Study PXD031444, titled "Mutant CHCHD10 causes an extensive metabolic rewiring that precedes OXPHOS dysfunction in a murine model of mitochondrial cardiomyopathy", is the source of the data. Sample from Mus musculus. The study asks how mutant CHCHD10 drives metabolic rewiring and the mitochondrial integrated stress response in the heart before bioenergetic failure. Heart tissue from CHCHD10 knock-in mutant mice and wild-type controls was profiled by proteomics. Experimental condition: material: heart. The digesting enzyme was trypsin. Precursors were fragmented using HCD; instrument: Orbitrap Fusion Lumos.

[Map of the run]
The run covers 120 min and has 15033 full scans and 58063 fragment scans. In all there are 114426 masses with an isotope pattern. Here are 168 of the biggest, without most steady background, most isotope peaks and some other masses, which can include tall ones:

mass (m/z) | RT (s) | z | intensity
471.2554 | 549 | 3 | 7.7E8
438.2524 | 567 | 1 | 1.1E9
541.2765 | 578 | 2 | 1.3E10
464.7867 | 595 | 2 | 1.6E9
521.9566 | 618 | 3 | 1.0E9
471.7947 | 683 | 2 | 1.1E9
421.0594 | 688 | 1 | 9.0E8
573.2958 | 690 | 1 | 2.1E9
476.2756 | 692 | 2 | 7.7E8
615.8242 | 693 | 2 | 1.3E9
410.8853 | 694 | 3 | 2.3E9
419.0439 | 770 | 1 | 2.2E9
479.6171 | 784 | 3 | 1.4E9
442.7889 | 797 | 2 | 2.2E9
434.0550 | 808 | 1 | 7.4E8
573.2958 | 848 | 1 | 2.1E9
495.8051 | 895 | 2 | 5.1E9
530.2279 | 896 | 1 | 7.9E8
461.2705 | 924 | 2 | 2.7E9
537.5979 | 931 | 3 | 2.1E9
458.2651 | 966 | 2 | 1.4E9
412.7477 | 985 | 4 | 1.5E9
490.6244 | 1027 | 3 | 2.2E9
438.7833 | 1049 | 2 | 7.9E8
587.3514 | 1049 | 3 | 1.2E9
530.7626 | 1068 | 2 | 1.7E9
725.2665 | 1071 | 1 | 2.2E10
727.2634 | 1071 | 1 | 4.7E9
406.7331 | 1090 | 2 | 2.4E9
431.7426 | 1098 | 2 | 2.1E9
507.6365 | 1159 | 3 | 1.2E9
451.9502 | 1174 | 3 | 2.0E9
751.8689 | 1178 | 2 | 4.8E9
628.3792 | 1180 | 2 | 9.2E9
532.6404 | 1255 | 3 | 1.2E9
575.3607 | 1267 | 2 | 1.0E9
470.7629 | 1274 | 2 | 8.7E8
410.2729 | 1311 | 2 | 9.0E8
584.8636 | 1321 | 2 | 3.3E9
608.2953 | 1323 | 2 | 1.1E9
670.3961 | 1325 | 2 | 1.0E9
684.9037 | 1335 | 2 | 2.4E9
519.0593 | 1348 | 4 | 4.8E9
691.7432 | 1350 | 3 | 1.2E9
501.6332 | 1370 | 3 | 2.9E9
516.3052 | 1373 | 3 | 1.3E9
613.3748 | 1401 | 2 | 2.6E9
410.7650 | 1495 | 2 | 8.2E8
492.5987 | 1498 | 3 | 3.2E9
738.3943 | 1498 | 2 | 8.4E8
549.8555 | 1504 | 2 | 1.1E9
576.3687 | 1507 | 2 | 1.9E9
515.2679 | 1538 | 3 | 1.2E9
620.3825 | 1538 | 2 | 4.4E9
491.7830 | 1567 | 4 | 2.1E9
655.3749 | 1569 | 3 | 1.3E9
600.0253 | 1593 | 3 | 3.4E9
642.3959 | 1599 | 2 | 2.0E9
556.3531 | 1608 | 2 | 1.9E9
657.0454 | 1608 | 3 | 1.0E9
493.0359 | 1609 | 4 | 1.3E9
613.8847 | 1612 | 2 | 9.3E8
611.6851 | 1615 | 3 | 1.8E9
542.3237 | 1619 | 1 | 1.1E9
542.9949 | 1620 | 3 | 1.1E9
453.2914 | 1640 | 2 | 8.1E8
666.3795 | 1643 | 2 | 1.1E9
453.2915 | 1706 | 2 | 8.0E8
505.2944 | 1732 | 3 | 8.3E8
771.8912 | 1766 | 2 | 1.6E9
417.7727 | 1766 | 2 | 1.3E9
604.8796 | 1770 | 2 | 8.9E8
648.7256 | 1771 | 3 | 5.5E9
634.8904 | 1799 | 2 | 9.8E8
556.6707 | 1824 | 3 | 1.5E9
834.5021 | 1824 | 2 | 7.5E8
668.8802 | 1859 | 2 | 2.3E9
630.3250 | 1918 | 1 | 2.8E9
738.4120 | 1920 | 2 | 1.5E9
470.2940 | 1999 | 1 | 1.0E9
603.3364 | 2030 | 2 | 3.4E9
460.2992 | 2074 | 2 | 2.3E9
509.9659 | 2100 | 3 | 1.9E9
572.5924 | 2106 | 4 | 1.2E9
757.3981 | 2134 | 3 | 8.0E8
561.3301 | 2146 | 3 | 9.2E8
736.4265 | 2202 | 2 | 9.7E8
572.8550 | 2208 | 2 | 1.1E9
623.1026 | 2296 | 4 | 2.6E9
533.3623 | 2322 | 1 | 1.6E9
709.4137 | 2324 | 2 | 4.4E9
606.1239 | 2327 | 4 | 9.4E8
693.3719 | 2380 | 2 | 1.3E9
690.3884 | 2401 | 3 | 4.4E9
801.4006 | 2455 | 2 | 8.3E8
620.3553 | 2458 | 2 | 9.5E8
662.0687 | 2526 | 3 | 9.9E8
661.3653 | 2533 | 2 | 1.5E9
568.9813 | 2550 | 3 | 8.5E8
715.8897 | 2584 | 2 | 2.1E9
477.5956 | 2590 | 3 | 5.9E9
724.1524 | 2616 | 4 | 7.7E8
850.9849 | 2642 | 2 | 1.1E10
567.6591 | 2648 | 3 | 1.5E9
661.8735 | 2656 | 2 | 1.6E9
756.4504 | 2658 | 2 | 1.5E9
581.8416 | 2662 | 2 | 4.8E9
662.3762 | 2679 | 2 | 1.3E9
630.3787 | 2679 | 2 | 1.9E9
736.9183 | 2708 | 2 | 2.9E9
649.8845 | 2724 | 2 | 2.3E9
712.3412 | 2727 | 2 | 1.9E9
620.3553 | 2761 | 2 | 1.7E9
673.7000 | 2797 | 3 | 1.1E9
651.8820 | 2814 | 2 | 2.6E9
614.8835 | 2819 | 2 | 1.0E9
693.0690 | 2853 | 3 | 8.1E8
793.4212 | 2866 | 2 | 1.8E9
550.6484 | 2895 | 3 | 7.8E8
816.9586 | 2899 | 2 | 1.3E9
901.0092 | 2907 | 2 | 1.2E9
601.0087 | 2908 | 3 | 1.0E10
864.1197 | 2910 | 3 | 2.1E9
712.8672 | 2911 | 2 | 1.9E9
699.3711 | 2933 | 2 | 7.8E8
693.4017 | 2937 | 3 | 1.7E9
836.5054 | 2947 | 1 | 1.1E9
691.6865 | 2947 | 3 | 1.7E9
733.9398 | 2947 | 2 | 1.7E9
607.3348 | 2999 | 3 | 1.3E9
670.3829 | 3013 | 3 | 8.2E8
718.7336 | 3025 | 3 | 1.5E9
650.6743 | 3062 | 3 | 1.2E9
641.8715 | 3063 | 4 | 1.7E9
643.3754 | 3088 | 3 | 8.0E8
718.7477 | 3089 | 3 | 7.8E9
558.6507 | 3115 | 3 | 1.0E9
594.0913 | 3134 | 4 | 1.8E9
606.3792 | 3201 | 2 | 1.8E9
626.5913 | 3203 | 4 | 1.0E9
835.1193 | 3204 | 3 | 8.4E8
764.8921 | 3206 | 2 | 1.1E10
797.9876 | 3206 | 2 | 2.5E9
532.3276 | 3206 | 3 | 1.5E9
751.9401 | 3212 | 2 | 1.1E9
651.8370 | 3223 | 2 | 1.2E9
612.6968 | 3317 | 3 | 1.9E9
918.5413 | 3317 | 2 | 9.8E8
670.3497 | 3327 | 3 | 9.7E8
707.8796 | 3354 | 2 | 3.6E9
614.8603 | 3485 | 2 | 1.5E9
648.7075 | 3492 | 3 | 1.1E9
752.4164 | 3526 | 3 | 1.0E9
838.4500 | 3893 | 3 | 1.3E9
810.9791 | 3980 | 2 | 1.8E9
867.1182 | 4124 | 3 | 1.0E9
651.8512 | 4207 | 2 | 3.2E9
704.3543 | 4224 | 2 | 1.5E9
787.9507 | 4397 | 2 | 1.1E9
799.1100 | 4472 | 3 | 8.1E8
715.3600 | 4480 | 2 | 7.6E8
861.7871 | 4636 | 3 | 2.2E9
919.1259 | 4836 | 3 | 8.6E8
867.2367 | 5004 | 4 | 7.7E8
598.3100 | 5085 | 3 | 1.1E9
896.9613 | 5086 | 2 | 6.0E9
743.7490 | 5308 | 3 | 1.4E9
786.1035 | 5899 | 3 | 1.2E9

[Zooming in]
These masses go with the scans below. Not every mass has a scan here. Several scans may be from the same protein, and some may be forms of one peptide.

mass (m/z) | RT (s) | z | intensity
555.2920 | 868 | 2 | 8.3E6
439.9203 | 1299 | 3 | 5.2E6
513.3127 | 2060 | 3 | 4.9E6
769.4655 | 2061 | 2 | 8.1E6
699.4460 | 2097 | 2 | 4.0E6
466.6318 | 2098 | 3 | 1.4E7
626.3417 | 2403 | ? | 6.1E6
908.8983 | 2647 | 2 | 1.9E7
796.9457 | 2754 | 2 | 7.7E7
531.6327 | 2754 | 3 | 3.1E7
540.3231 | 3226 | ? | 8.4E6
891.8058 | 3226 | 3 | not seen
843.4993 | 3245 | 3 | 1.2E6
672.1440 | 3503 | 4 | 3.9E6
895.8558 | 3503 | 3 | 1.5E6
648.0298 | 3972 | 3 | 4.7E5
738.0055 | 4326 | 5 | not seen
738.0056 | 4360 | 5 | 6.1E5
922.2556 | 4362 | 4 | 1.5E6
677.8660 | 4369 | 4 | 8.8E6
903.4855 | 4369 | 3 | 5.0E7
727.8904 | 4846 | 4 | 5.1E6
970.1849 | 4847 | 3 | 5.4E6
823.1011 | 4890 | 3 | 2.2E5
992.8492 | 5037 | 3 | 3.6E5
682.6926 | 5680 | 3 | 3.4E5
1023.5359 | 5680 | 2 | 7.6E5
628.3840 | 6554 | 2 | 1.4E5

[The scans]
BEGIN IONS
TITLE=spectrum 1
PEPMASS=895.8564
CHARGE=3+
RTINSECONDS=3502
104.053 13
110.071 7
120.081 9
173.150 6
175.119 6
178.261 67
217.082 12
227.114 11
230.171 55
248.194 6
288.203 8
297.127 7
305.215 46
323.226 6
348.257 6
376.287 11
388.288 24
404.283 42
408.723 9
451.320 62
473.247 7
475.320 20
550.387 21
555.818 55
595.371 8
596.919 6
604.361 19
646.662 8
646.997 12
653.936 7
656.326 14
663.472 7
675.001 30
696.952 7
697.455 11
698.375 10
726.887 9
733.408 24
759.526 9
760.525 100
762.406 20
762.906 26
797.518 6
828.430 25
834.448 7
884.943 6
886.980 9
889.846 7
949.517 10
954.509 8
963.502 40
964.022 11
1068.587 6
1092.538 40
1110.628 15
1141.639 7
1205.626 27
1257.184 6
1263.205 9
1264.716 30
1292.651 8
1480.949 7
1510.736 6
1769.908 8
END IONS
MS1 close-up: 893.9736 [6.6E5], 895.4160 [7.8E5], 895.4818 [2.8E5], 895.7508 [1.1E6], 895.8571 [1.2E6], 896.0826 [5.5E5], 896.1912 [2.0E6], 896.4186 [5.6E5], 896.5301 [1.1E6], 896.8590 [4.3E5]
Call: [+304.2071]-VAEETEEISSNK[+304.2071]PLVK[+304.2071]
Confidence: 99%
Peaks accounted for:
- 305.22: tag ion
- 376.29: a1+
- 404.28: b1+
- 451.32: y1+
- 475.32: b2+
- 550.39: y2+
- 596.92: y5++
- 604.36: b3+
- 653.94: y6++
- 663.47: y3+
- 697.46: y7++
- 733.41: b4+
- 760.53: y4+
- 797.52: y9++
- 834.45: b5+
- 889.85: p-H2O+++
- 954.51: b12-H2O++
- 963.50: b6+
- 1068.59: b14++
- 1092.54: b7+
- 1141.64: y15++
- 1205.63: b8+
- 1292.65: b9+
- 1480.95: y8+

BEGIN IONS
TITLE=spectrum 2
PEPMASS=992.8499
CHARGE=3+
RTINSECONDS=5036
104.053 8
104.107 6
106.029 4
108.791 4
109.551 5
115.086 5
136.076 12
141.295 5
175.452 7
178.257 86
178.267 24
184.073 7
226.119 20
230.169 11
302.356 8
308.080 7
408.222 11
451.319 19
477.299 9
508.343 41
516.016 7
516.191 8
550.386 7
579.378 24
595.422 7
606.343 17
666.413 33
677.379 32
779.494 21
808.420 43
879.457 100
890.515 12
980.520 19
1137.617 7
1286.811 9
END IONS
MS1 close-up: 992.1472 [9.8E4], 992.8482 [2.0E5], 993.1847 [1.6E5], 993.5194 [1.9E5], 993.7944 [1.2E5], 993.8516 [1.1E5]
Call: [+304.2071]-ATEAMAPQLSLDNC[+57.0215]YEVLSAGK[+304.2071]
Confidence: 90%
Peaks accounted for:
- 104.05: M immonium
- 136.08: Y immonium
- 226.12: internal PQ
- 451.32: y1+
- 477.30: b2+
- 508.34: y2+
- 579.38: y3+
- 606.34: b3+
- 666.41: y4+
- 677.38: b4+
- 779.49: y5+
- 808.42: b5+
- 879.46: b6+

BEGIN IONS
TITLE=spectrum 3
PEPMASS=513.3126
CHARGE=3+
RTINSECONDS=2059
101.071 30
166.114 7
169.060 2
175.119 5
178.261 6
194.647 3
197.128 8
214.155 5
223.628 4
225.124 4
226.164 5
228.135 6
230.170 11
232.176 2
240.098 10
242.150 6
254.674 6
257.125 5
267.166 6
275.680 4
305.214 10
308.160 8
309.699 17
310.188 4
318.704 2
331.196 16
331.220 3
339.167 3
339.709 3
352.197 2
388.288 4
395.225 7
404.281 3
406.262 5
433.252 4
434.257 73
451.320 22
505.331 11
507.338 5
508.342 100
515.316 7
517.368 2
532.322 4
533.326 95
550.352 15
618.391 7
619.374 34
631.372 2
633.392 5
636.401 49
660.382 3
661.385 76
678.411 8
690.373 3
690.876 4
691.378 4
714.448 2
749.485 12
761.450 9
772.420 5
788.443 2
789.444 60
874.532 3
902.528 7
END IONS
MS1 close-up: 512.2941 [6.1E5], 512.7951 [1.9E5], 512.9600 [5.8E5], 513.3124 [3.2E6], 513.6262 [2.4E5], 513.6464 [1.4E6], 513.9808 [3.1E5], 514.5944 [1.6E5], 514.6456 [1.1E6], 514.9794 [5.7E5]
Call: [+304.2071]-EVQQLQGK[+304.2071]
Confidence: 99%
Peaks accounted for:
- 101.07: Q immonium
- 214.16: internal QL-CO
- 226.16: y1++
- 228.14: internal VQ
- 242.15: internal QL
- 254.67: y2++
- 257.13: internal QQ
- 305.21: tag ion
- 310.19: y3-NH3++
- 318.70: y3++
- 406.26: a1+
- 434.26: b1+
- 451.32: y1+
- 505.33: a2+
- 508.34: y2+
- 515.32: b2-H2O+
- 533.33: b2+
- 618.39: y3-H2O+
- 619.37: y3-NH3+
- 633.39: a3+
- 636.40: y3+
- 661.39: b3+
- 749.49: y4+
- 761.45: a4+
- 772.42: b4-NH3+
- 789.44: b4+
- 874.53: a5+
- 902.53: b5+

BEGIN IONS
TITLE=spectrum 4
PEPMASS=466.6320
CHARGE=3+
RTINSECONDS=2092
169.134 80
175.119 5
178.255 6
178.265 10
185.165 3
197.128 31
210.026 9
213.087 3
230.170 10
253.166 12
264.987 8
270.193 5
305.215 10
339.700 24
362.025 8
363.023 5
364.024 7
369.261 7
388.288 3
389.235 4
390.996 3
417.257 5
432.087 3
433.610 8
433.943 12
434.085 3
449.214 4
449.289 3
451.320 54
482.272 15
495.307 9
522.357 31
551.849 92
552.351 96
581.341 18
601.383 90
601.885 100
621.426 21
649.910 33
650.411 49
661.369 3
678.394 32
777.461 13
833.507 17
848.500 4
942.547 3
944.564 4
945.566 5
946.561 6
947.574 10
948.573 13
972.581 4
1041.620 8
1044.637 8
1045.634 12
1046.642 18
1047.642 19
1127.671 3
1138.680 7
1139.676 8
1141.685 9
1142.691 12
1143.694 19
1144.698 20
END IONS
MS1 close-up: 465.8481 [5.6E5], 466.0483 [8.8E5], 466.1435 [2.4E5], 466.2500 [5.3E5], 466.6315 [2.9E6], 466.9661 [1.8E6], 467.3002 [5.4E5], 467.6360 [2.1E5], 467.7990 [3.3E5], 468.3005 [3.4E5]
Call: VPVIRPDVAK[+304.2071]
Confidence: 99%
Peaks accounted for:
- 169.13: a2+
- 197.13: b2+
- 213.09: internal PD
- 253.17: y2-NH3++
- 270.19: internal IR
- 305.22: tag ion
- 369.26: internal VIR
- 389.24: b7++
- 417.26: y5++
- 433.61: y9+++
- 433.94: y9+++ 13C
- 451.32: y1+
- 482.27: internal IRPD
- 495.31: y6++
- 522.36: y2+
- 551.85: y7++
- 552.35: y7++ 13C
- 601.38: y8++
- 601.89: y8++ 13C
- 621.43: y3+
- 649.91: y9++
- 650.41: y9++ 13C
- 678.39: internal PVIRPD
- 777.46: b7+
- 833.51: y5+
- 947.57: b9+
- 972.58: y6-NH3+

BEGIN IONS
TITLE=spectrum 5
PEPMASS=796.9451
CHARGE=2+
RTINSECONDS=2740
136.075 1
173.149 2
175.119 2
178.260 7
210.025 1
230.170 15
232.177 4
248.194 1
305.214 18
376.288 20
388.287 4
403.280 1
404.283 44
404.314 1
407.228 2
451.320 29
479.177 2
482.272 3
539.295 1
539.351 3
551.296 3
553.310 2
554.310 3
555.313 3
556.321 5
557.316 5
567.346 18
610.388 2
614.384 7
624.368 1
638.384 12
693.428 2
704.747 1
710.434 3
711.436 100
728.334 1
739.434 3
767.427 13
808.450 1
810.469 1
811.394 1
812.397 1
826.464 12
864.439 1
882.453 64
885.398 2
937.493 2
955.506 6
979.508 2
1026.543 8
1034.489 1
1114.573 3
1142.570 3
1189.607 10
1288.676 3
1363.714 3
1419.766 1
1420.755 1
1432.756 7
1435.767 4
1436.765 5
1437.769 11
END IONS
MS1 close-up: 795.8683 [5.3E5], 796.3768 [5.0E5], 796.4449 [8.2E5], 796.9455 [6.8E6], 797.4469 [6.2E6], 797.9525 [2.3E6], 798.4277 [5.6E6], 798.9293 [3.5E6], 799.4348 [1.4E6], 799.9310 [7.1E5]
Call: [+304.2071]-VYAEDPYK[+304.2071]
Confidence: 99%
Peaks accounted for:
- 136.08: Y immonium
- 305.21: tag ion
- 376.29: a1+
- 404.28: b1+
- 451.32: y1+
- 479.18: internal YAED
- 539.35: a2+
- 567.35: b2+
- 610.39: a3+
- 614.38: y2+
- 638.38: b3+
- 693.43: y3-H2O+
- 711.44: y3+
- 739.43: a4+
- 767.43: b4+
- 808.45: y4-H2O+
- 826.46: y4+
- 864.44: b5-H2O+
- 882.45: b5+
- 937.49: y5-H2O+
- 955.51: y5+
- 979.51: b6+
- 1026.54: y6+
- 1114.57: a7+
- 1142.57: b7+
- 1189.61: y7+

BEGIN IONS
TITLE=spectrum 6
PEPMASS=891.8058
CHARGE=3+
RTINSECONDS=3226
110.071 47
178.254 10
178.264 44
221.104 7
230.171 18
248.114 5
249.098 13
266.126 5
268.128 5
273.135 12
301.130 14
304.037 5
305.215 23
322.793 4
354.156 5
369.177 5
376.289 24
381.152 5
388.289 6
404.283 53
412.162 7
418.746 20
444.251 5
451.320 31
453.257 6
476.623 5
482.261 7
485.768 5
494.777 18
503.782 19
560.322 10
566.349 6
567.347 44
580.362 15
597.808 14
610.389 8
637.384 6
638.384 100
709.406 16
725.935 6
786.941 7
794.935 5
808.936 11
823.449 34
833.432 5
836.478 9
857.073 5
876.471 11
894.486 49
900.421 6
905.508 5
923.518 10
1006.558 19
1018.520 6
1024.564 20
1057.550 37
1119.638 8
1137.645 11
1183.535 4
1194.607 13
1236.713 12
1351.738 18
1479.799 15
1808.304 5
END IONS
Call: [+304.2071]-VYAPTSTLVDQHYANEEK[+304.2071]
Confidence: 99%
Peaks accounted for:
- 110.07: H immonium
- 266.13: internal QH
- 273.14: internal HY-CO
- 301.13: internal HY
- 305.22: tag ion
- 376.29: a1+
- 381.15: internal DQH
- 404.28: b1+
- 451.32: y1+
- 567.35: b2+
- 580.36: y2+
- 597.81: y7++
- 610.39: a3+
- 638.38: b3+
- 709.41: y3+
- 808.94: b12++
- 823.45: y4+
- 836.48: b5+
- 876.47: y5-H2O+
- 894.49: y5+
- 905.51: b6-H2O+
- 923.52: b6+
- 1006.56: b7-H2O+
- 1018.52: y15++
- 1024.56: b7+
- 1057.55: y6+
- 1119.64: b8-H2O+
- 1137.65: b8+
- 1194.61: y7+
- 1236.71: b9+
- 1351.74: b10+
- 1479.80: b11+

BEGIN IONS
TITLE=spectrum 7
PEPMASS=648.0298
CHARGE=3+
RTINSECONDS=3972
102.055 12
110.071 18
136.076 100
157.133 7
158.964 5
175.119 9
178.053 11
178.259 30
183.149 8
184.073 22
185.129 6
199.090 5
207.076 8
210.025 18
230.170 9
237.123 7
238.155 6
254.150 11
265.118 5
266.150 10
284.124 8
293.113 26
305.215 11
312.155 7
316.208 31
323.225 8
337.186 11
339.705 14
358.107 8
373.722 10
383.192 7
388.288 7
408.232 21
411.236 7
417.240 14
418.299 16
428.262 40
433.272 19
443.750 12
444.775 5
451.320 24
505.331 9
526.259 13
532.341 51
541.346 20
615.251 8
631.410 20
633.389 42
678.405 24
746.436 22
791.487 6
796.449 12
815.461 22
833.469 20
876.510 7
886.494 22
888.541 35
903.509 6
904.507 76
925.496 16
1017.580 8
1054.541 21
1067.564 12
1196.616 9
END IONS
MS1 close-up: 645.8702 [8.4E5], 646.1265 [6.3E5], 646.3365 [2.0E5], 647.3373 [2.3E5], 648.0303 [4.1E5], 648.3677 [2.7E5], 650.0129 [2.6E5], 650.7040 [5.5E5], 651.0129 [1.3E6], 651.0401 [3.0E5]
Call: [+304.2071]-LSQYQ[+0.9840]EPIHLPGVR
Confidence: 99%
Peaks accounted for:
- 102.06: E immonium
- 110.07: H immonium
- 136.08: Y immonium
- 175.12: y1+
- 254.15: internal PGV
- 305.22: tag ion
- 339.71: y6++
- 411.24: y4-NH3+
- 418.30: b1+
- 428.26: y4+
- 444.78: y8++
- 505.33: b2+
- 541.35: y5+
- 633.39: b3+
- 678.41: y6+
- 791.49: y7+
- 796.45: b4+
- 888.54: y8+
- 925.50: b5+
- 1017.58: y9+
- 1054.54: b6+

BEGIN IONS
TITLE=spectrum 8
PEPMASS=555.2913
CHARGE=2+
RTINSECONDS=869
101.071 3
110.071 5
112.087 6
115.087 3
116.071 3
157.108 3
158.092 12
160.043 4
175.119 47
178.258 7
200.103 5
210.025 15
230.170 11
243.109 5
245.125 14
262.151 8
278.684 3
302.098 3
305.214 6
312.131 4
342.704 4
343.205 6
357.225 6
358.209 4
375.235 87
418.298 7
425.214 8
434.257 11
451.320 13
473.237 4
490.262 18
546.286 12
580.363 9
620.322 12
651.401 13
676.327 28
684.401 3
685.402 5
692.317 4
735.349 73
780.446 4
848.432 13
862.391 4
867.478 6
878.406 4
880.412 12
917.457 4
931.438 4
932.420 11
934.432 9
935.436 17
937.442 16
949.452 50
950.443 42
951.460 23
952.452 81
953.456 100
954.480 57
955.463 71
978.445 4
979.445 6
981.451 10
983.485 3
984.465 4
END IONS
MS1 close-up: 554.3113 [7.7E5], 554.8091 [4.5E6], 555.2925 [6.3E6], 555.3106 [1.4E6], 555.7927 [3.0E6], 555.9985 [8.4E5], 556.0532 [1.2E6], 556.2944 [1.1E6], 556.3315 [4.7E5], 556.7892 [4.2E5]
Call: [+304.2071]-EGEDLSR
Confidence: 85%
Peaks accounted for:
- 112.09: R-NH3 immonium
- 157.11: y1-H2O+
- 158.09: y1-NH3+
- 175.12: y1+
- 245.13: y2-NH3+
- 262.15: y2+
- 302.10: internal GED
- 305.21: tag ion
- 357.23: y3-H2O+
- 358.21: y3-NH3+
- 375.24: y3+
- 434.26: b1+
- 473.24: y4-NH3+
- 490.26: y4+
- 546.29: p-H2O++
- 620.32: b3+
- 676.33: y6+
- 735.35: b4+
- 848.43: b5+
- 917.46: b6-H2O+

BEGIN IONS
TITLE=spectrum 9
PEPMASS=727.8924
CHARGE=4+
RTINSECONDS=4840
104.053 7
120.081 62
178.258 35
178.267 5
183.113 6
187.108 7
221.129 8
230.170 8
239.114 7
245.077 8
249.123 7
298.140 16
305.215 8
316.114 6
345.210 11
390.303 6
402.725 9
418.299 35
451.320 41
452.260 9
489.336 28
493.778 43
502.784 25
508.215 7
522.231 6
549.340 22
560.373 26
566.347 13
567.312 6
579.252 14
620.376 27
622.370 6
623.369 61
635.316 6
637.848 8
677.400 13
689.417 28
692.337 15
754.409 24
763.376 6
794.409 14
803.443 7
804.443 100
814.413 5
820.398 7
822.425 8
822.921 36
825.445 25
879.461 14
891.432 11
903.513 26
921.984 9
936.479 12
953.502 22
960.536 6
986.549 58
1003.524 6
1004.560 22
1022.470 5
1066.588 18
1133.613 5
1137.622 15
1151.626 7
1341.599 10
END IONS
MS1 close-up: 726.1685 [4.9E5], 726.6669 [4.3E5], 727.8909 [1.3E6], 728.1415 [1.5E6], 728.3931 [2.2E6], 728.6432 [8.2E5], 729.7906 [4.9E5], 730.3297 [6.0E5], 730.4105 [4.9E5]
Call: [+304.2071]-LAAEDVTFIGPDTHAIQAMGDK[+304.2071]
Confidence: 99%
Peaks accounted for:
- 104.05: M immonium
- 120.08: F immonium
- 221.13: internal TF-CO
- 239.11: internal TH
- 245.08: internal ED
- 249.12: internal TF
- 305.22: tag ion
- 316.11: internal AED
- 390.30: a1+
- 418.30: b1+
- 451.32: y1+
- 489.34: b2+
- 522.23: internal PDTHA
- 560.37: b3+
- 566.35: y2+
- 623.37: y3+
- 635.32: internal PDTHAI
- 637.85: y9++
- 689.42: b4+
- 754.41: y4+
- 794.41: y12++
- 804.44: b5+
- 814.41: y13-NH3++
- 822.92: y13++
- 825.45: y5+
- 879.46: y14++
- 903.51: b6+
- 921.98: b15++
- 936.48: y6-NH3+
- 953.50: y6+
- 986.55: b7-H2O+
- 1003.52: y16++
- 1004.56: b7+
- 1066.59: y7+
- 1133.61: b8-H2O+
- 1137.62: y8+
- 1151.63: b8+

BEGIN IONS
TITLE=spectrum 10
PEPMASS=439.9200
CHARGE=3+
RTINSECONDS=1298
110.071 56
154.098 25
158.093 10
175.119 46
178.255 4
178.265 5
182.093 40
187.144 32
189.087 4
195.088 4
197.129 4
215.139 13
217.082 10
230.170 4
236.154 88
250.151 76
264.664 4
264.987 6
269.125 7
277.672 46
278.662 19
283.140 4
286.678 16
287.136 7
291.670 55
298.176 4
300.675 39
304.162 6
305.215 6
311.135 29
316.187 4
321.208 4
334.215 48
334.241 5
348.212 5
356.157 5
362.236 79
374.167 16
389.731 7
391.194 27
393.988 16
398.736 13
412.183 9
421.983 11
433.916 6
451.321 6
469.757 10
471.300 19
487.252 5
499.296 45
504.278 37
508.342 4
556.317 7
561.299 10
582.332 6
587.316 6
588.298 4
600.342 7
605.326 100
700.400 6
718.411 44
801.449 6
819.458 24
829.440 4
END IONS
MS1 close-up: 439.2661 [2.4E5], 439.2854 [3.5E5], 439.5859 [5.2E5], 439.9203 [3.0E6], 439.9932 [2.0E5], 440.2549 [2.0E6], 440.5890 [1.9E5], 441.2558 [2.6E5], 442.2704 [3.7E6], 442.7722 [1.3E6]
Call: [+304.2071]-GHTLTLSER
Confidence: 99%
Peaks accounted for:
- 110.07: H immonium
- 158.09: y1-NH3+
- 175.12: y1+
- 187.14: internal TL-CO
- 189.09: internal SE-CO
- 197.13: internal TL-H2O
- 215.14: internal TL
- 217.08: internal SE
- 250.15: b2++
- 287.14: y2-NH3+
- 291.67: b3-H2O++
- 298.18: internal TLT-H2O
- 300.68: b3++
- 304.16: y2+
- 305.22: tag ion
- 316.19: internal TLT
- 334.24: a1+
- 348.21: b4-H2O++
- 362.24: b1+
- 374.17: y3-NH3+
- 391.19: y3+
- 398.74: b5-H2O++
- 433.92: p-H2O+++
- 469.76: y8-H2O++
- 471.30: a2+
- 487.25: y4-NH3+
- 499.30: b2+
- 504.28: y4+
- 582.33: b3-H2O+
- 587.32: y5-H2O+
- 588.30: y5-NH3+
- 600.34: b3+
- 605.33: y5+
- 700.40: y6-H2O+
- 718.41: y6+
- 801.45: y7-H2O+
- 819.46: y7+

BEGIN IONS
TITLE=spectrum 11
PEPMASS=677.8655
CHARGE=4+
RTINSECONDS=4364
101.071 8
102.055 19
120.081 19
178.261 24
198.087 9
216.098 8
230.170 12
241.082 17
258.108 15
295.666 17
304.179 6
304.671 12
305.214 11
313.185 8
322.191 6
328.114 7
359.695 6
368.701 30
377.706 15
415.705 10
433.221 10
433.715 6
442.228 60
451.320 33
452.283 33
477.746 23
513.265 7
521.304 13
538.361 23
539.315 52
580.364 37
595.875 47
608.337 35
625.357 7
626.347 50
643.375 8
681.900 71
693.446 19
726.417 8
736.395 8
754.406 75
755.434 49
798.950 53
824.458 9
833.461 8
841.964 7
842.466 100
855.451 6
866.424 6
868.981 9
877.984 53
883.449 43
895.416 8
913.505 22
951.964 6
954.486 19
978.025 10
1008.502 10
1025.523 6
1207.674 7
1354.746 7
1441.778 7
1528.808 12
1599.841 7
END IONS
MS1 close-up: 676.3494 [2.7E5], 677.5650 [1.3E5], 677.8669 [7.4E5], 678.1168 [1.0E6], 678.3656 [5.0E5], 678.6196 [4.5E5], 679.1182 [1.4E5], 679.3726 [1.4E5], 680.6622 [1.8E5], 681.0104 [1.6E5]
Call: [+304.2071]-FSSQEAASSFGDDRLLIEK[+304.2071]
Confidence: 99%
Peaks accounted for:
- 101.07: Q immonium
- 102.06: E immonium
- 120.08: F immonium
- 198.09: internal SQ-H2O
- 216.10: internal SQ
- 258.11: internal QE
- 305.21: tag ion
- 451.32: y1+
- 452.28: b1+
- 521.30: b2-H2O+
- 538.36: y6++
- 539.32: b2+
- 580.36: y2+
- 595.88: y7++
- 608.34: b3-H2O+
- 626.35: b3+
- 681.90: y9++
- 693.45: y3+
- 736.40: b4-H2O+
- 754.41: b4+
- 755.43: y10++
- 798.95: y11++
- 833.46: y12-H2O++
- 842.47: y12++
- 855.45: a5+
- 866.42: b5-NH3+
- 868.98: y13-H2O++
- 877.98: y13++
- 883.45: b5+
- 895.42: b14++
- 913.51: y14++
- 951.96: b15++
- 954.49: b6+
- 978.03: y15++
- 1008.50: b16++
- 1025.52: b7+

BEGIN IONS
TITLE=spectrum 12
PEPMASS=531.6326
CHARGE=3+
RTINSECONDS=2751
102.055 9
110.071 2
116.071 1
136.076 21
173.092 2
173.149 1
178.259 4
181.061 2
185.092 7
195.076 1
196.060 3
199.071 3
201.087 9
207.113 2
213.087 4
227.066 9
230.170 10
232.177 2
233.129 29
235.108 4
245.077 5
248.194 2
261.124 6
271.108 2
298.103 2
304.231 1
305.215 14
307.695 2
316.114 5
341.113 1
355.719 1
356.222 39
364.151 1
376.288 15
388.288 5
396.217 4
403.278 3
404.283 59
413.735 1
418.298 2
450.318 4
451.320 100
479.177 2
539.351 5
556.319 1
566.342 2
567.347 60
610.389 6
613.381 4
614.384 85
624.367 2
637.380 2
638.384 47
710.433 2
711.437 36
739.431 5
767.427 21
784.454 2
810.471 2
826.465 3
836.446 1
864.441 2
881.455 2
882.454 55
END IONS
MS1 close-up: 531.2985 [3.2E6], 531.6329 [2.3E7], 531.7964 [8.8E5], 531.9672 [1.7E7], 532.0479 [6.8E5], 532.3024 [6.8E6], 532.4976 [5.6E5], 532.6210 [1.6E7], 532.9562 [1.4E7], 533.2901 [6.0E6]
Same neutral mass as scan 5, in a different charge state and at about the same time. Shared peaks include that scan's b2+, b3+, b4+, b5+, y1+, y2+, y3+ and y4+.
Call: [+304.2071]-VYAEDPYK[+304.2071]
Confidence: 99%
Peaks accounted for:
- 102.06: E immonium
- 136.08: Y immonium
- 173.09: internal AE-CO
- 185.09: internal DP-CO
- 201.09: internal AE
- 207.11: internal YA-CO
- 213.09: internal DP
- 227.07: internal ED-H2O
- 233.13: internal PY-CO
- 235.11: internal YA
- 245.08: internal ED
- 261.12: internal PY
- 298.10: internal AED-H2O
- 305.22: tag ion
- 307.70: y2++
- 316.11: internal AED
- 356.22: y3++
- 364.15: internal YAE
- 376.29: a1+
- 404.28: b1+
- 413.74: y4++
- 451.32: y1+
- 479.18: internal YAED
- 539.35: a2+
- 567.35: b2+
- 610.39: a3+
- 614.38: y2+
- 638.38: b3+
- 711.44: y3+
- 739.43: a4+
- 767.43: b4+
- 826.47: y4+
- 864.44: b5-H2O+
- 882.45: b5+

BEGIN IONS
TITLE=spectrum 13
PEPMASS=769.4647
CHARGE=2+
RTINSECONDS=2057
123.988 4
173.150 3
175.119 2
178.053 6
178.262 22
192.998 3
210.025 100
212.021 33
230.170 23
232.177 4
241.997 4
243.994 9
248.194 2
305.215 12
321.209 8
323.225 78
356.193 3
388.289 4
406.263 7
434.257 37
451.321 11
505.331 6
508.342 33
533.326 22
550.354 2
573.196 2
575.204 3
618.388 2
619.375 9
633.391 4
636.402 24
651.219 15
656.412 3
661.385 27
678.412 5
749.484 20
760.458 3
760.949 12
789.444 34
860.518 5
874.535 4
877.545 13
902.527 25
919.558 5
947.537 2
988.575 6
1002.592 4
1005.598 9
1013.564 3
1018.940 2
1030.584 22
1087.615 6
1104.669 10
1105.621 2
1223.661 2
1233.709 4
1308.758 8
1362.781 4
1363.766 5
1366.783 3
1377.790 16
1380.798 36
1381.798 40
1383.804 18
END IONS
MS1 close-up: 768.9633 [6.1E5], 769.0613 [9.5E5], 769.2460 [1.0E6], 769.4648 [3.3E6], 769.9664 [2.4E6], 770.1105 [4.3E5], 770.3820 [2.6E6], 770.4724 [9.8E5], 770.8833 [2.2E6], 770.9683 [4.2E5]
The same neutral mass as scan 3, in a different charge state and at about the same time. Shared peaks include scan 3's b2+, b3+, b4+, b5+, y1+, y2+, y3+ and y4+.
Call: [+304.2071]-EVQQLQGK[+304.2071]
Confidence: 99%
Peaks accounted for:
- 305.22: tag ion
- 356.19: internal VQQ
- 406.26: a1+
- 434.26: b1+
- 451.32: y1+
- 505.33: a2+
- 508.34: y2+
- 533.33: b2+
- 618.39: y3-H2O+
- 619.38: y3-NH3+
- 633.39: a3+
- 636.40: y3+
- 661.39: b3+
- 749.48: y4+
- 760.46: p-H2O++
- 760.95: p-NH3++
- 789.44: b4+
- 860.52: y5-NH3+
- 874.54: a5+
- 877.55: y5+
- 902.53: b5+
- 988.58: y6-NH3+
- 1002.59: a6+
- 1005.60: y6+
- 1013.56: b6-NH3+
- 1030.58: b6+
- 1087.62: b7+
- 1104.67: y7+

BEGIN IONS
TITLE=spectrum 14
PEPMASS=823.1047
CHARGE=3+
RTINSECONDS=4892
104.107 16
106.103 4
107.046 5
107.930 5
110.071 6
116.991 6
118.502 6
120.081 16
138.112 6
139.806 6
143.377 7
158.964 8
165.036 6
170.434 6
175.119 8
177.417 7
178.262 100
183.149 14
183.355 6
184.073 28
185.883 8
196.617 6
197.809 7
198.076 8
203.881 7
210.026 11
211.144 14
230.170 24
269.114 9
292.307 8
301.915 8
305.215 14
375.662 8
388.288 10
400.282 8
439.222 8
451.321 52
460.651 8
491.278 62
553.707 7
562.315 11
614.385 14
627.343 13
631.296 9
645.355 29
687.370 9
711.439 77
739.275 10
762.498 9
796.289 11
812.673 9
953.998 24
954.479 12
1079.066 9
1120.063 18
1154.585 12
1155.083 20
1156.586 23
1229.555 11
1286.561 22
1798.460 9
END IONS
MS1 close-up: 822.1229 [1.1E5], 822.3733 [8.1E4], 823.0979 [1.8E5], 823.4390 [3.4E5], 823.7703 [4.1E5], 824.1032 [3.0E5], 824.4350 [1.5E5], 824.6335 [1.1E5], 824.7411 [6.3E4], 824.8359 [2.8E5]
Call: [+304.2071]-GEPGPPDC[+57.0215]DGPLFLPYK[+304.2071]
Confidence: 90%
Peaks accounted for:
- 120.08: F immonium
- 305.22: tag ion
- 451.32: y1+
- 491.28: b2+
- 614.39: y2+
- 627.34: b4-H2O+
- 645.36: b4+
- 711.44: y3+
- 954.48: b7+
- 1229.56: b9+
- 1286.56: b10+

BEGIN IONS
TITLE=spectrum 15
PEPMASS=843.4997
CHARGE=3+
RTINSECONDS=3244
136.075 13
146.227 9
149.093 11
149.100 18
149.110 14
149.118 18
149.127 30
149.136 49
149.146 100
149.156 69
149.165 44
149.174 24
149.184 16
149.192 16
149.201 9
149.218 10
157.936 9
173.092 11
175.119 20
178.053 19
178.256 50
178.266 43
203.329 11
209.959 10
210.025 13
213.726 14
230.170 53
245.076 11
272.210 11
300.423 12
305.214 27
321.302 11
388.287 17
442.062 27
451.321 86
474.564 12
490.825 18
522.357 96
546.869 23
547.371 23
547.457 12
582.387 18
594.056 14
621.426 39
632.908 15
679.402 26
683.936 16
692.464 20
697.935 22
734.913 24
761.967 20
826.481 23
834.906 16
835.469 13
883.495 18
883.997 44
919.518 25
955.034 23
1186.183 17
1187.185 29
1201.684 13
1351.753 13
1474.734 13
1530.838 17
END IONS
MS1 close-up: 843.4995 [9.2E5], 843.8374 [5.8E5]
Call: [+304.2071]-EK[+304.2071]LLATEQEDAAVAK[+304.2071]
Confidence: 99%
Peaks accounted for:
- 305.21: tag ion
- 451.32: y1+
- 522.36: y2+
- 546.87: b4++
- 547.37: b4++ 13C
- 582.39: b5++
- 621.43: y3+
- 632.91: b6++
- 692.46: y4+
- 883.50: b10++

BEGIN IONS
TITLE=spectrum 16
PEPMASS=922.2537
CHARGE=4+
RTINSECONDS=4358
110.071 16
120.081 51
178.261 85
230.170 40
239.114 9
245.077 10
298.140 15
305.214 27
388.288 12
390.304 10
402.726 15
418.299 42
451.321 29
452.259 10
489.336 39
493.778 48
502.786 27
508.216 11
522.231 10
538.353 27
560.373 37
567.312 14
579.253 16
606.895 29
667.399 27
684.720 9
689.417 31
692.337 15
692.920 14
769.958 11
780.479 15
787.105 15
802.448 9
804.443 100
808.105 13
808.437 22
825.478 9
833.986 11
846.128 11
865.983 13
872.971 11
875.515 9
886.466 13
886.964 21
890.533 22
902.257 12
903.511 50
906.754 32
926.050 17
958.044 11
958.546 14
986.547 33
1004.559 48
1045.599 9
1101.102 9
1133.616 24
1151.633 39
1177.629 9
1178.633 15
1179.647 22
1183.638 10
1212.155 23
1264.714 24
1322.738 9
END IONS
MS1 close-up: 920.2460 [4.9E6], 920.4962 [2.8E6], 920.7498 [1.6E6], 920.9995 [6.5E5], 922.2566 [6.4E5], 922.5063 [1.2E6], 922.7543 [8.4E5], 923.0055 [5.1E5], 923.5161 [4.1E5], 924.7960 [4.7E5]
Compared with scan 9, the neutral mass is about 777.45 Da heavier. Shared peaks include scan 9's b2+, b3+, b4+, b5+, b6+, b7+, b8+ and y1+.
Call: [+304.2071]-LAAEDVTFIGPDTHAIQAM[+15.9949]GDK[+304.2071]IESK[+304.2071]
Confidence: 99%
Peaks accounted for:
- 110.07: H immonium
- 120.08: F immonium
- 239.11: internal TH
- 245.08: internal ED
- 305.21: tag ion
- 390.30: a1+
- 418.30: b1+
- 451.32: y1+
- 489.34: b2+
- 522.23: internal PDTHA
- 538.35: y2+
- 560.37: b3+
- 606.90: y5++
- 667.40: y3+
- 684.72: y13+++
- 689.42: b4+
- 692.92: y7++
- 780.48: y4+
- 804.44: b5+
- 808.11: y17+++
- 808.44: y17+++ 13C
- 833.99: y10-CH4SO++
- 865.98: y10++
- 875.52: a6+
- 886.47: b14++
- 886.96: b14++ 13C
- 903.51: b6+
- 926.05: y12-CH4SO++
- 958.04: y12++
- 958.55: y12++ 13C
- 986.55: b7-H2O+
- 1004.56: b7+
- 1133.62: b8-H2O+
- 1151.63: b8+
- 1264.71: b9+

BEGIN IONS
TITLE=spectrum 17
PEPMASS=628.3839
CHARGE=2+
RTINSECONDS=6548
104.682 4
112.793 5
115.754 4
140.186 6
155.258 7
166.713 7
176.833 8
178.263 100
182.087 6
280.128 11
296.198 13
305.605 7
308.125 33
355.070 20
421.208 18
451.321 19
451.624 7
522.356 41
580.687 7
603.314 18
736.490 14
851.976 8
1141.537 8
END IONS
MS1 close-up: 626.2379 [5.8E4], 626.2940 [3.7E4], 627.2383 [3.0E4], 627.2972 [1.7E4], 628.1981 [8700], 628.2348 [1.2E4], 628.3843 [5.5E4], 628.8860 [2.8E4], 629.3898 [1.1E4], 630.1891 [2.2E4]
Call: unidentified

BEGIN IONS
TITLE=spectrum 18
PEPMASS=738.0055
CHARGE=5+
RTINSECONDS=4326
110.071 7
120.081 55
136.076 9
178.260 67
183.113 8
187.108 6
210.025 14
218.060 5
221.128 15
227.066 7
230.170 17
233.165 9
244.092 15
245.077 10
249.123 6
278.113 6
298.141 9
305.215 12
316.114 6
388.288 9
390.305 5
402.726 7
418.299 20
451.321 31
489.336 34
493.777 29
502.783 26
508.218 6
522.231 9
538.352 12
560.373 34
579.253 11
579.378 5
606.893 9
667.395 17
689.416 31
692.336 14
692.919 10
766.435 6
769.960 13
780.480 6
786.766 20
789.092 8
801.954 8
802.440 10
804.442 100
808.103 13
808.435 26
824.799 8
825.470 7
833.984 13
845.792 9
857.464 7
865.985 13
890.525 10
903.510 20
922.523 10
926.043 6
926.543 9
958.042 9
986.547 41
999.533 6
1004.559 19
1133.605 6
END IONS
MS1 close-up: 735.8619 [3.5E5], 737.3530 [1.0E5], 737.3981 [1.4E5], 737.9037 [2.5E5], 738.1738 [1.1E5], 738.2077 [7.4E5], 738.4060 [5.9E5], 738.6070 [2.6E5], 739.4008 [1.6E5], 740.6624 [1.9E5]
The same neutral mass as scan 16, in a different charge state. Recurring here: scan 16's y2+, y3+, y4+, y5++, y7++, y10++, y12++ and y17+++.
Call: [+304.2071]-LAAEDVTFIGPDTHAIQAM[+15.9949]GDK[+304.2071]IESK[+304.2071]
Confidence: 99%
Peaks accounted for:
- 110.07: H immonium
- 120.08: F immonium
- 221.13: internal TF-CO
- 227.07: internal ED-H2O
- 245.08: internal ED
- 249.12: internal TF
- 305.22: tag ion
- 316.11: internal AED
- 390.31: a1+
- 418.30: b1+
- 451.32: y1+
- 489.34: b2+
- 522.23: internal PDTHA
- 538.35: y2+
- 560.37: b3+
- 606.89: y5++
- 667.40: y3+
- 689.42: b4+
- 692.92: y7++
- 766.44: y8++
- 769.96: y9-CH4SO++
- 780.48: y4+
- 789.09: y16+++
- 801.95: y9++
- 804.44: b5+
- 808.10: y17+++
- 808.44: y17+++ 13C
- 833.98: y10-CH4SO++
- 845.79: y18+++
- 857.46: y10-NH3++
- 865.99: y10++
- 890.53: y11-CH4SO++
- 903.51: b6+
- 922.52: y11++
- 926.04: y12-CH4SO++
- 926.54: y12-CH4SO++ 13C
- 958.04: y12++
- 986.55: b7-H2O+
- 1004.56: b7+

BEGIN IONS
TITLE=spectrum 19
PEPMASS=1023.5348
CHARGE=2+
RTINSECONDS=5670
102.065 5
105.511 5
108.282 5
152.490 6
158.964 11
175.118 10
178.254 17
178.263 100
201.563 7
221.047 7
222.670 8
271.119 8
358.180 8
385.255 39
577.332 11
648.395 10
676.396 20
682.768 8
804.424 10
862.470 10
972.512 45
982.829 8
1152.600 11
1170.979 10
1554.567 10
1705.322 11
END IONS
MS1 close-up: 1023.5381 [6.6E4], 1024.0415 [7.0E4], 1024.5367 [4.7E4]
Call: [+304.2071]-NSAVWPDPEVFDPLR
Confidence: 90%
Peaks accounted for:
- 175.12: y1+
- 385.26: y3+
- 577.33: b3+
- 648.40: a4+
- 676.40: b4+
- 862.47: b5+
- 972.51: y8+

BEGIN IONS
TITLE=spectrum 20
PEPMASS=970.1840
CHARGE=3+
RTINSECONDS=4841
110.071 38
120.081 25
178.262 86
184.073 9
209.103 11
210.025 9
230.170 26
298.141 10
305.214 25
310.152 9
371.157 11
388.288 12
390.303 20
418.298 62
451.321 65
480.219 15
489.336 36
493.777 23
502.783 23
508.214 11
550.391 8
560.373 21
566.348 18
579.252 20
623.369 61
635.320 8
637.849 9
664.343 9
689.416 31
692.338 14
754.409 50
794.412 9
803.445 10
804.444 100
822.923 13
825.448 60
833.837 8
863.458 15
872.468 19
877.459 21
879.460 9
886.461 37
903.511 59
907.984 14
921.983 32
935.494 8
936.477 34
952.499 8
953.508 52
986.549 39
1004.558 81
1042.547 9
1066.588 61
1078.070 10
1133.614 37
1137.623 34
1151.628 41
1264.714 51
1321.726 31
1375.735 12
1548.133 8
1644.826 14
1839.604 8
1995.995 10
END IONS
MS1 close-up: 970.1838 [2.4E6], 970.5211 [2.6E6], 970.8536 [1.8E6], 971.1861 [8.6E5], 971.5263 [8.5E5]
The same neutral mass as scan 9, in a different charge state and at about the same time. Shared peaks include that scan's y5+, y6+, y7+, y8+, y9++, y12++, y13++ and y14++.
Call: [+304.2071]-LAAEDVTFIGPDTHAIQAMGDK[+304.2071]
Confidence: 99%
Peaks accounted for:
- 110.07: H immonium
- 120.08: F immonium
- 209.10: internal HA
- 305.21: tag ion
- 310.15: internal THA
- 371.16: internal GPDT
- 390.30: a1+
- 418.30: b1+
- 451.32: y1+
- 489.34: b2+
- 560.37: b3+
- 566.35: y2+
- 623.37: y3+
- 637.85: y9++
- 689.42: b4+
- 754.41: y4+
- 794.41: y12++
- 804.44: b5+
- 822.92: y13++
- 825.45: y5+
- 877.46: b14-H2O++
- 879.46: y14++
- 886.46: b14++
- 903.51: b6+
- 921.98: b15++
- 935.49: y6-H2O+
- 936.48: y6-NH3+
- 953.51: y6+
- 986.55: b7-H2O+
- 1004.56: b7+
- 1042.55: b17++
- 1066.59: y7+
- 1078.07: b18++
- 1133.61: b8-H2O+
- 1137.62: y8+
- 1151.63: b8+
- 1264.71: b9+
- 1321.73: b10+
- 1375.74: y10+
- 1644.83: y13+

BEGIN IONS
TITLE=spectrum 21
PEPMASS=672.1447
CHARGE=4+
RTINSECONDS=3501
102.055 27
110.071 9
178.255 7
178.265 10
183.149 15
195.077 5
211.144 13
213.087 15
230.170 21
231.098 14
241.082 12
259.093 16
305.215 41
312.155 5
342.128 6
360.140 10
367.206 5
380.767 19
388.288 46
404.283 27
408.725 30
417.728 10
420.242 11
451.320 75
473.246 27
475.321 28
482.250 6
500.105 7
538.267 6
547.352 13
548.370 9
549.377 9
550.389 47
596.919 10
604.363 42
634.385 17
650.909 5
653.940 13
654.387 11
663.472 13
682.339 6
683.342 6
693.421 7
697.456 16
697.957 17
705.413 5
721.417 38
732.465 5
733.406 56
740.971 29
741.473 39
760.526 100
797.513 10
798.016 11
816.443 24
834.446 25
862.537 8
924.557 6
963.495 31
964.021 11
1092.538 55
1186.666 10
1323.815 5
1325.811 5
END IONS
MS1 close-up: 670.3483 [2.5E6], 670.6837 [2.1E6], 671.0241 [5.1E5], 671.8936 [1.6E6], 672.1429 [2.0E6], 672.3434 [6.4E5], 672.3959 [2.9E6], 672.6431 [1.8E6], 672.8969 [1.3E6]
Same neutral mass as scan 1, in a different charge state and at about the same time. Shared peaks include that scan's y1+, y2+, y3+, y4+, y5++, y6++, y7++ and y9++.
Call: [+304.2071]-VAEETEEISSNK[+304.2071]PLVK[+304.2071]
Confidence: 99%
Peaks accounted for:
- 102.06: E immonium
- 183.15: internal PL-CO
- 211.14: internal PL
- 213.09: internal ET-H2O
- 231.10: internal ET
- 241.08: internal EE-H2O
- 259.09: internal EE
- 305.22: tag ion
- 342.13: internal EET-H2O
- 360.14: internal EET
- 380.77: y4++
- 404.28: b1+
- 451.32: y1+
- 475.32: b2+
- 547.35: internal NK[+304.2071]
- 550.39: y2+
- 596.92: y5++
- 604.36: b3+
- 634.39: internal SNK[+304.2071]
- 653.94: y6++
- 663.47: y3+
- 697.46: y7++
- 697.96: y7++ 13C
- 705.41: a4+
- 721.42: internal SSNK[+304.2071]
- 732.47: y8-NH3++
- 733.41: b4+
- 740.97: y8++
- 741.47: y8++ 13C
- 760.53: y4+
- 797.51: y9++
- 798.02: y9++ 13C
- 816.44: b5-H2O+
- 834.45: b5+
- 963.50: b6+
- 1092.54: b7+

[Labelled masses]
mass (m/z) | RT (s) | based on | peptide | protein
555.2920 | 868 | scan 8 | [+304.2071]-EGEDLSR | Dsg2
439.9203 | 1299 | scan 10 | [+304.2071]-GHTLTLSER | Pcca
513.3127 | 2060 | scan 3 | [+304.2071]-EVQQLQGK[+304.2071] | Rrbp1
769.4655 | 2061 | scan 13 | [+304.2071]-EVQQLQGK[+304.2071] | Rrbp1
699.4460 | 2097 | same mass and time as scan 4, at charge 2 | VPVIRPDVAK[+304.2071] | Pcca
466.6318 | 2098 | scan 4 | VPVIRPDVAK[+304.2071] | Pcca
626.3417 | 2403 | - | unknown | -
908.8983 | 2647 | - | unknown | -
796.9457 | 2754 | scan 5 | [+304.2071]-VYAEDPYK[+304.2071] | Pcca
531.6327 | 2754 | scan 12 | [+304.2071]-VYAEDPYK[+304.2071] | Pcca
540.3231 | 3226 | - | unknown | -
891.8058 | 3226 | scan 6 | [+304.2071]-VYAPTSTLVDQHYANEEK[+304.2071] | Dsg2
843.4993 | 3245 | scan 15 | [+304.2071]-EK[+304.2071]LLATEQEDAAVAK[+304.2071] | Rrbp1
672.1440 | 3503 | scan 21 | [+304.2071]-VAEETEEISSNK[+304.2071]PLVK[+304.2071] | Cfdp1
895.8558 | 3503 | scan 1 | [+304.2071]-VAEETEEISSNK[+304.2071]PLVK[+304.2071] | Cfdp1
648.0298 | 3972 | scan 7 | [+304.2071]-LSQYQ[+0.9840]EPIHLPGVR | Pcca
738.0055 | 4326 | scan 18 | [+304.2071]-LAAEDVTFIGPDTHAIQAM[+15.9949]GDK[+304.2071]IESK[+304.2071] | Pcca
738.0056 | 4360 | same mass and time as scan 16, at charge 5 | [+304.2071]-LAAEDVTFIGPDTHAIQAM[+15.9949]GDK[+304.2071]IESK[+304.2071] | Pcca
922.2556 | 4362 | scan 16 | [+304.2071]-LAAEDVTFIGPDTHAIQAM[+15.9949]GDK[+304.2071]IESK[+304.2071] | Pcca
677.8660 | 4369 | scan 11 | [+304.2071]-FSSQEAASSFGDDRLLIEK[+304.2071] | Pcca
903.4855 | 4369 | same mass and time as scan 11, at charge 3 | [+304.2071]-FSSQEAASSFGDDRLLIEK[+304.2071] | Pcca
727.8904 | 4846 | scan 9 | [+304.2071]-LAAEDVTFIGPDTHAIQAMGDK[+304.2071] | Pcca
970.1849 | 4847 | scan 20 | [+304.2071]-LAAEDVTFIGPDTHAIQAMGDK[+304.2071] | Pcca
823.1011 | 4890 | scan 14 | [+304.2071]-GEPGPPDC[+57.0215]DGPLFLPYK[+304.2071] | Rrbp1
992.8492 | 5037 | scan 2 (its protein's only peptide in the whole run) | [+304.2071]-ATEAMAPQLSLDNC[+57.0215]YEVLSAGK[+304.2071] | Kbtbd11 (rests on one peptide)
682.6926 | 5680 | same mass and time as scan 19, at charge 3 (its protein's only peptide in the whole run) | [+304.2071]-NSAVWPDPEVFDPLR | Cyp4b1 (rests on one peptide)
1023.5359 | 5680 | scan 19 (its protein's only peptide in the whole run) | [+304.2071]-NSAVWPDPEVFDPLR | Cyp4b1 (rests on one peptide)
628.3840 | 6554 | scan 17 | unknown | -

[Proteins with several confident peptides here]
- Scans 3, 13, 14 and 15: 3 peptides of Ribosome-binding protein 1 (Rrbp1, Q99PL5). These scans cover residues 838-854, 909-923 and 975-982 of its 1605 residues.
- Scans 4, 5, 7, 9, 10, 11, 12, 16, 18 and 20: 7 peptides of Propionyl-CoA carboxylase alpha chain, mitochondrial (Pcca, Q91ZA3). These scans cover residues 152-177, 240-258, 396-403, 413-426, 510-518 and 545-554 of its 724 residues.
- Scans 6 and 8: 2 peptides of Desmoglein-2 (Dsg2, O55111). These scans cover residues 65-71 and 970-987 of its 1122 residues.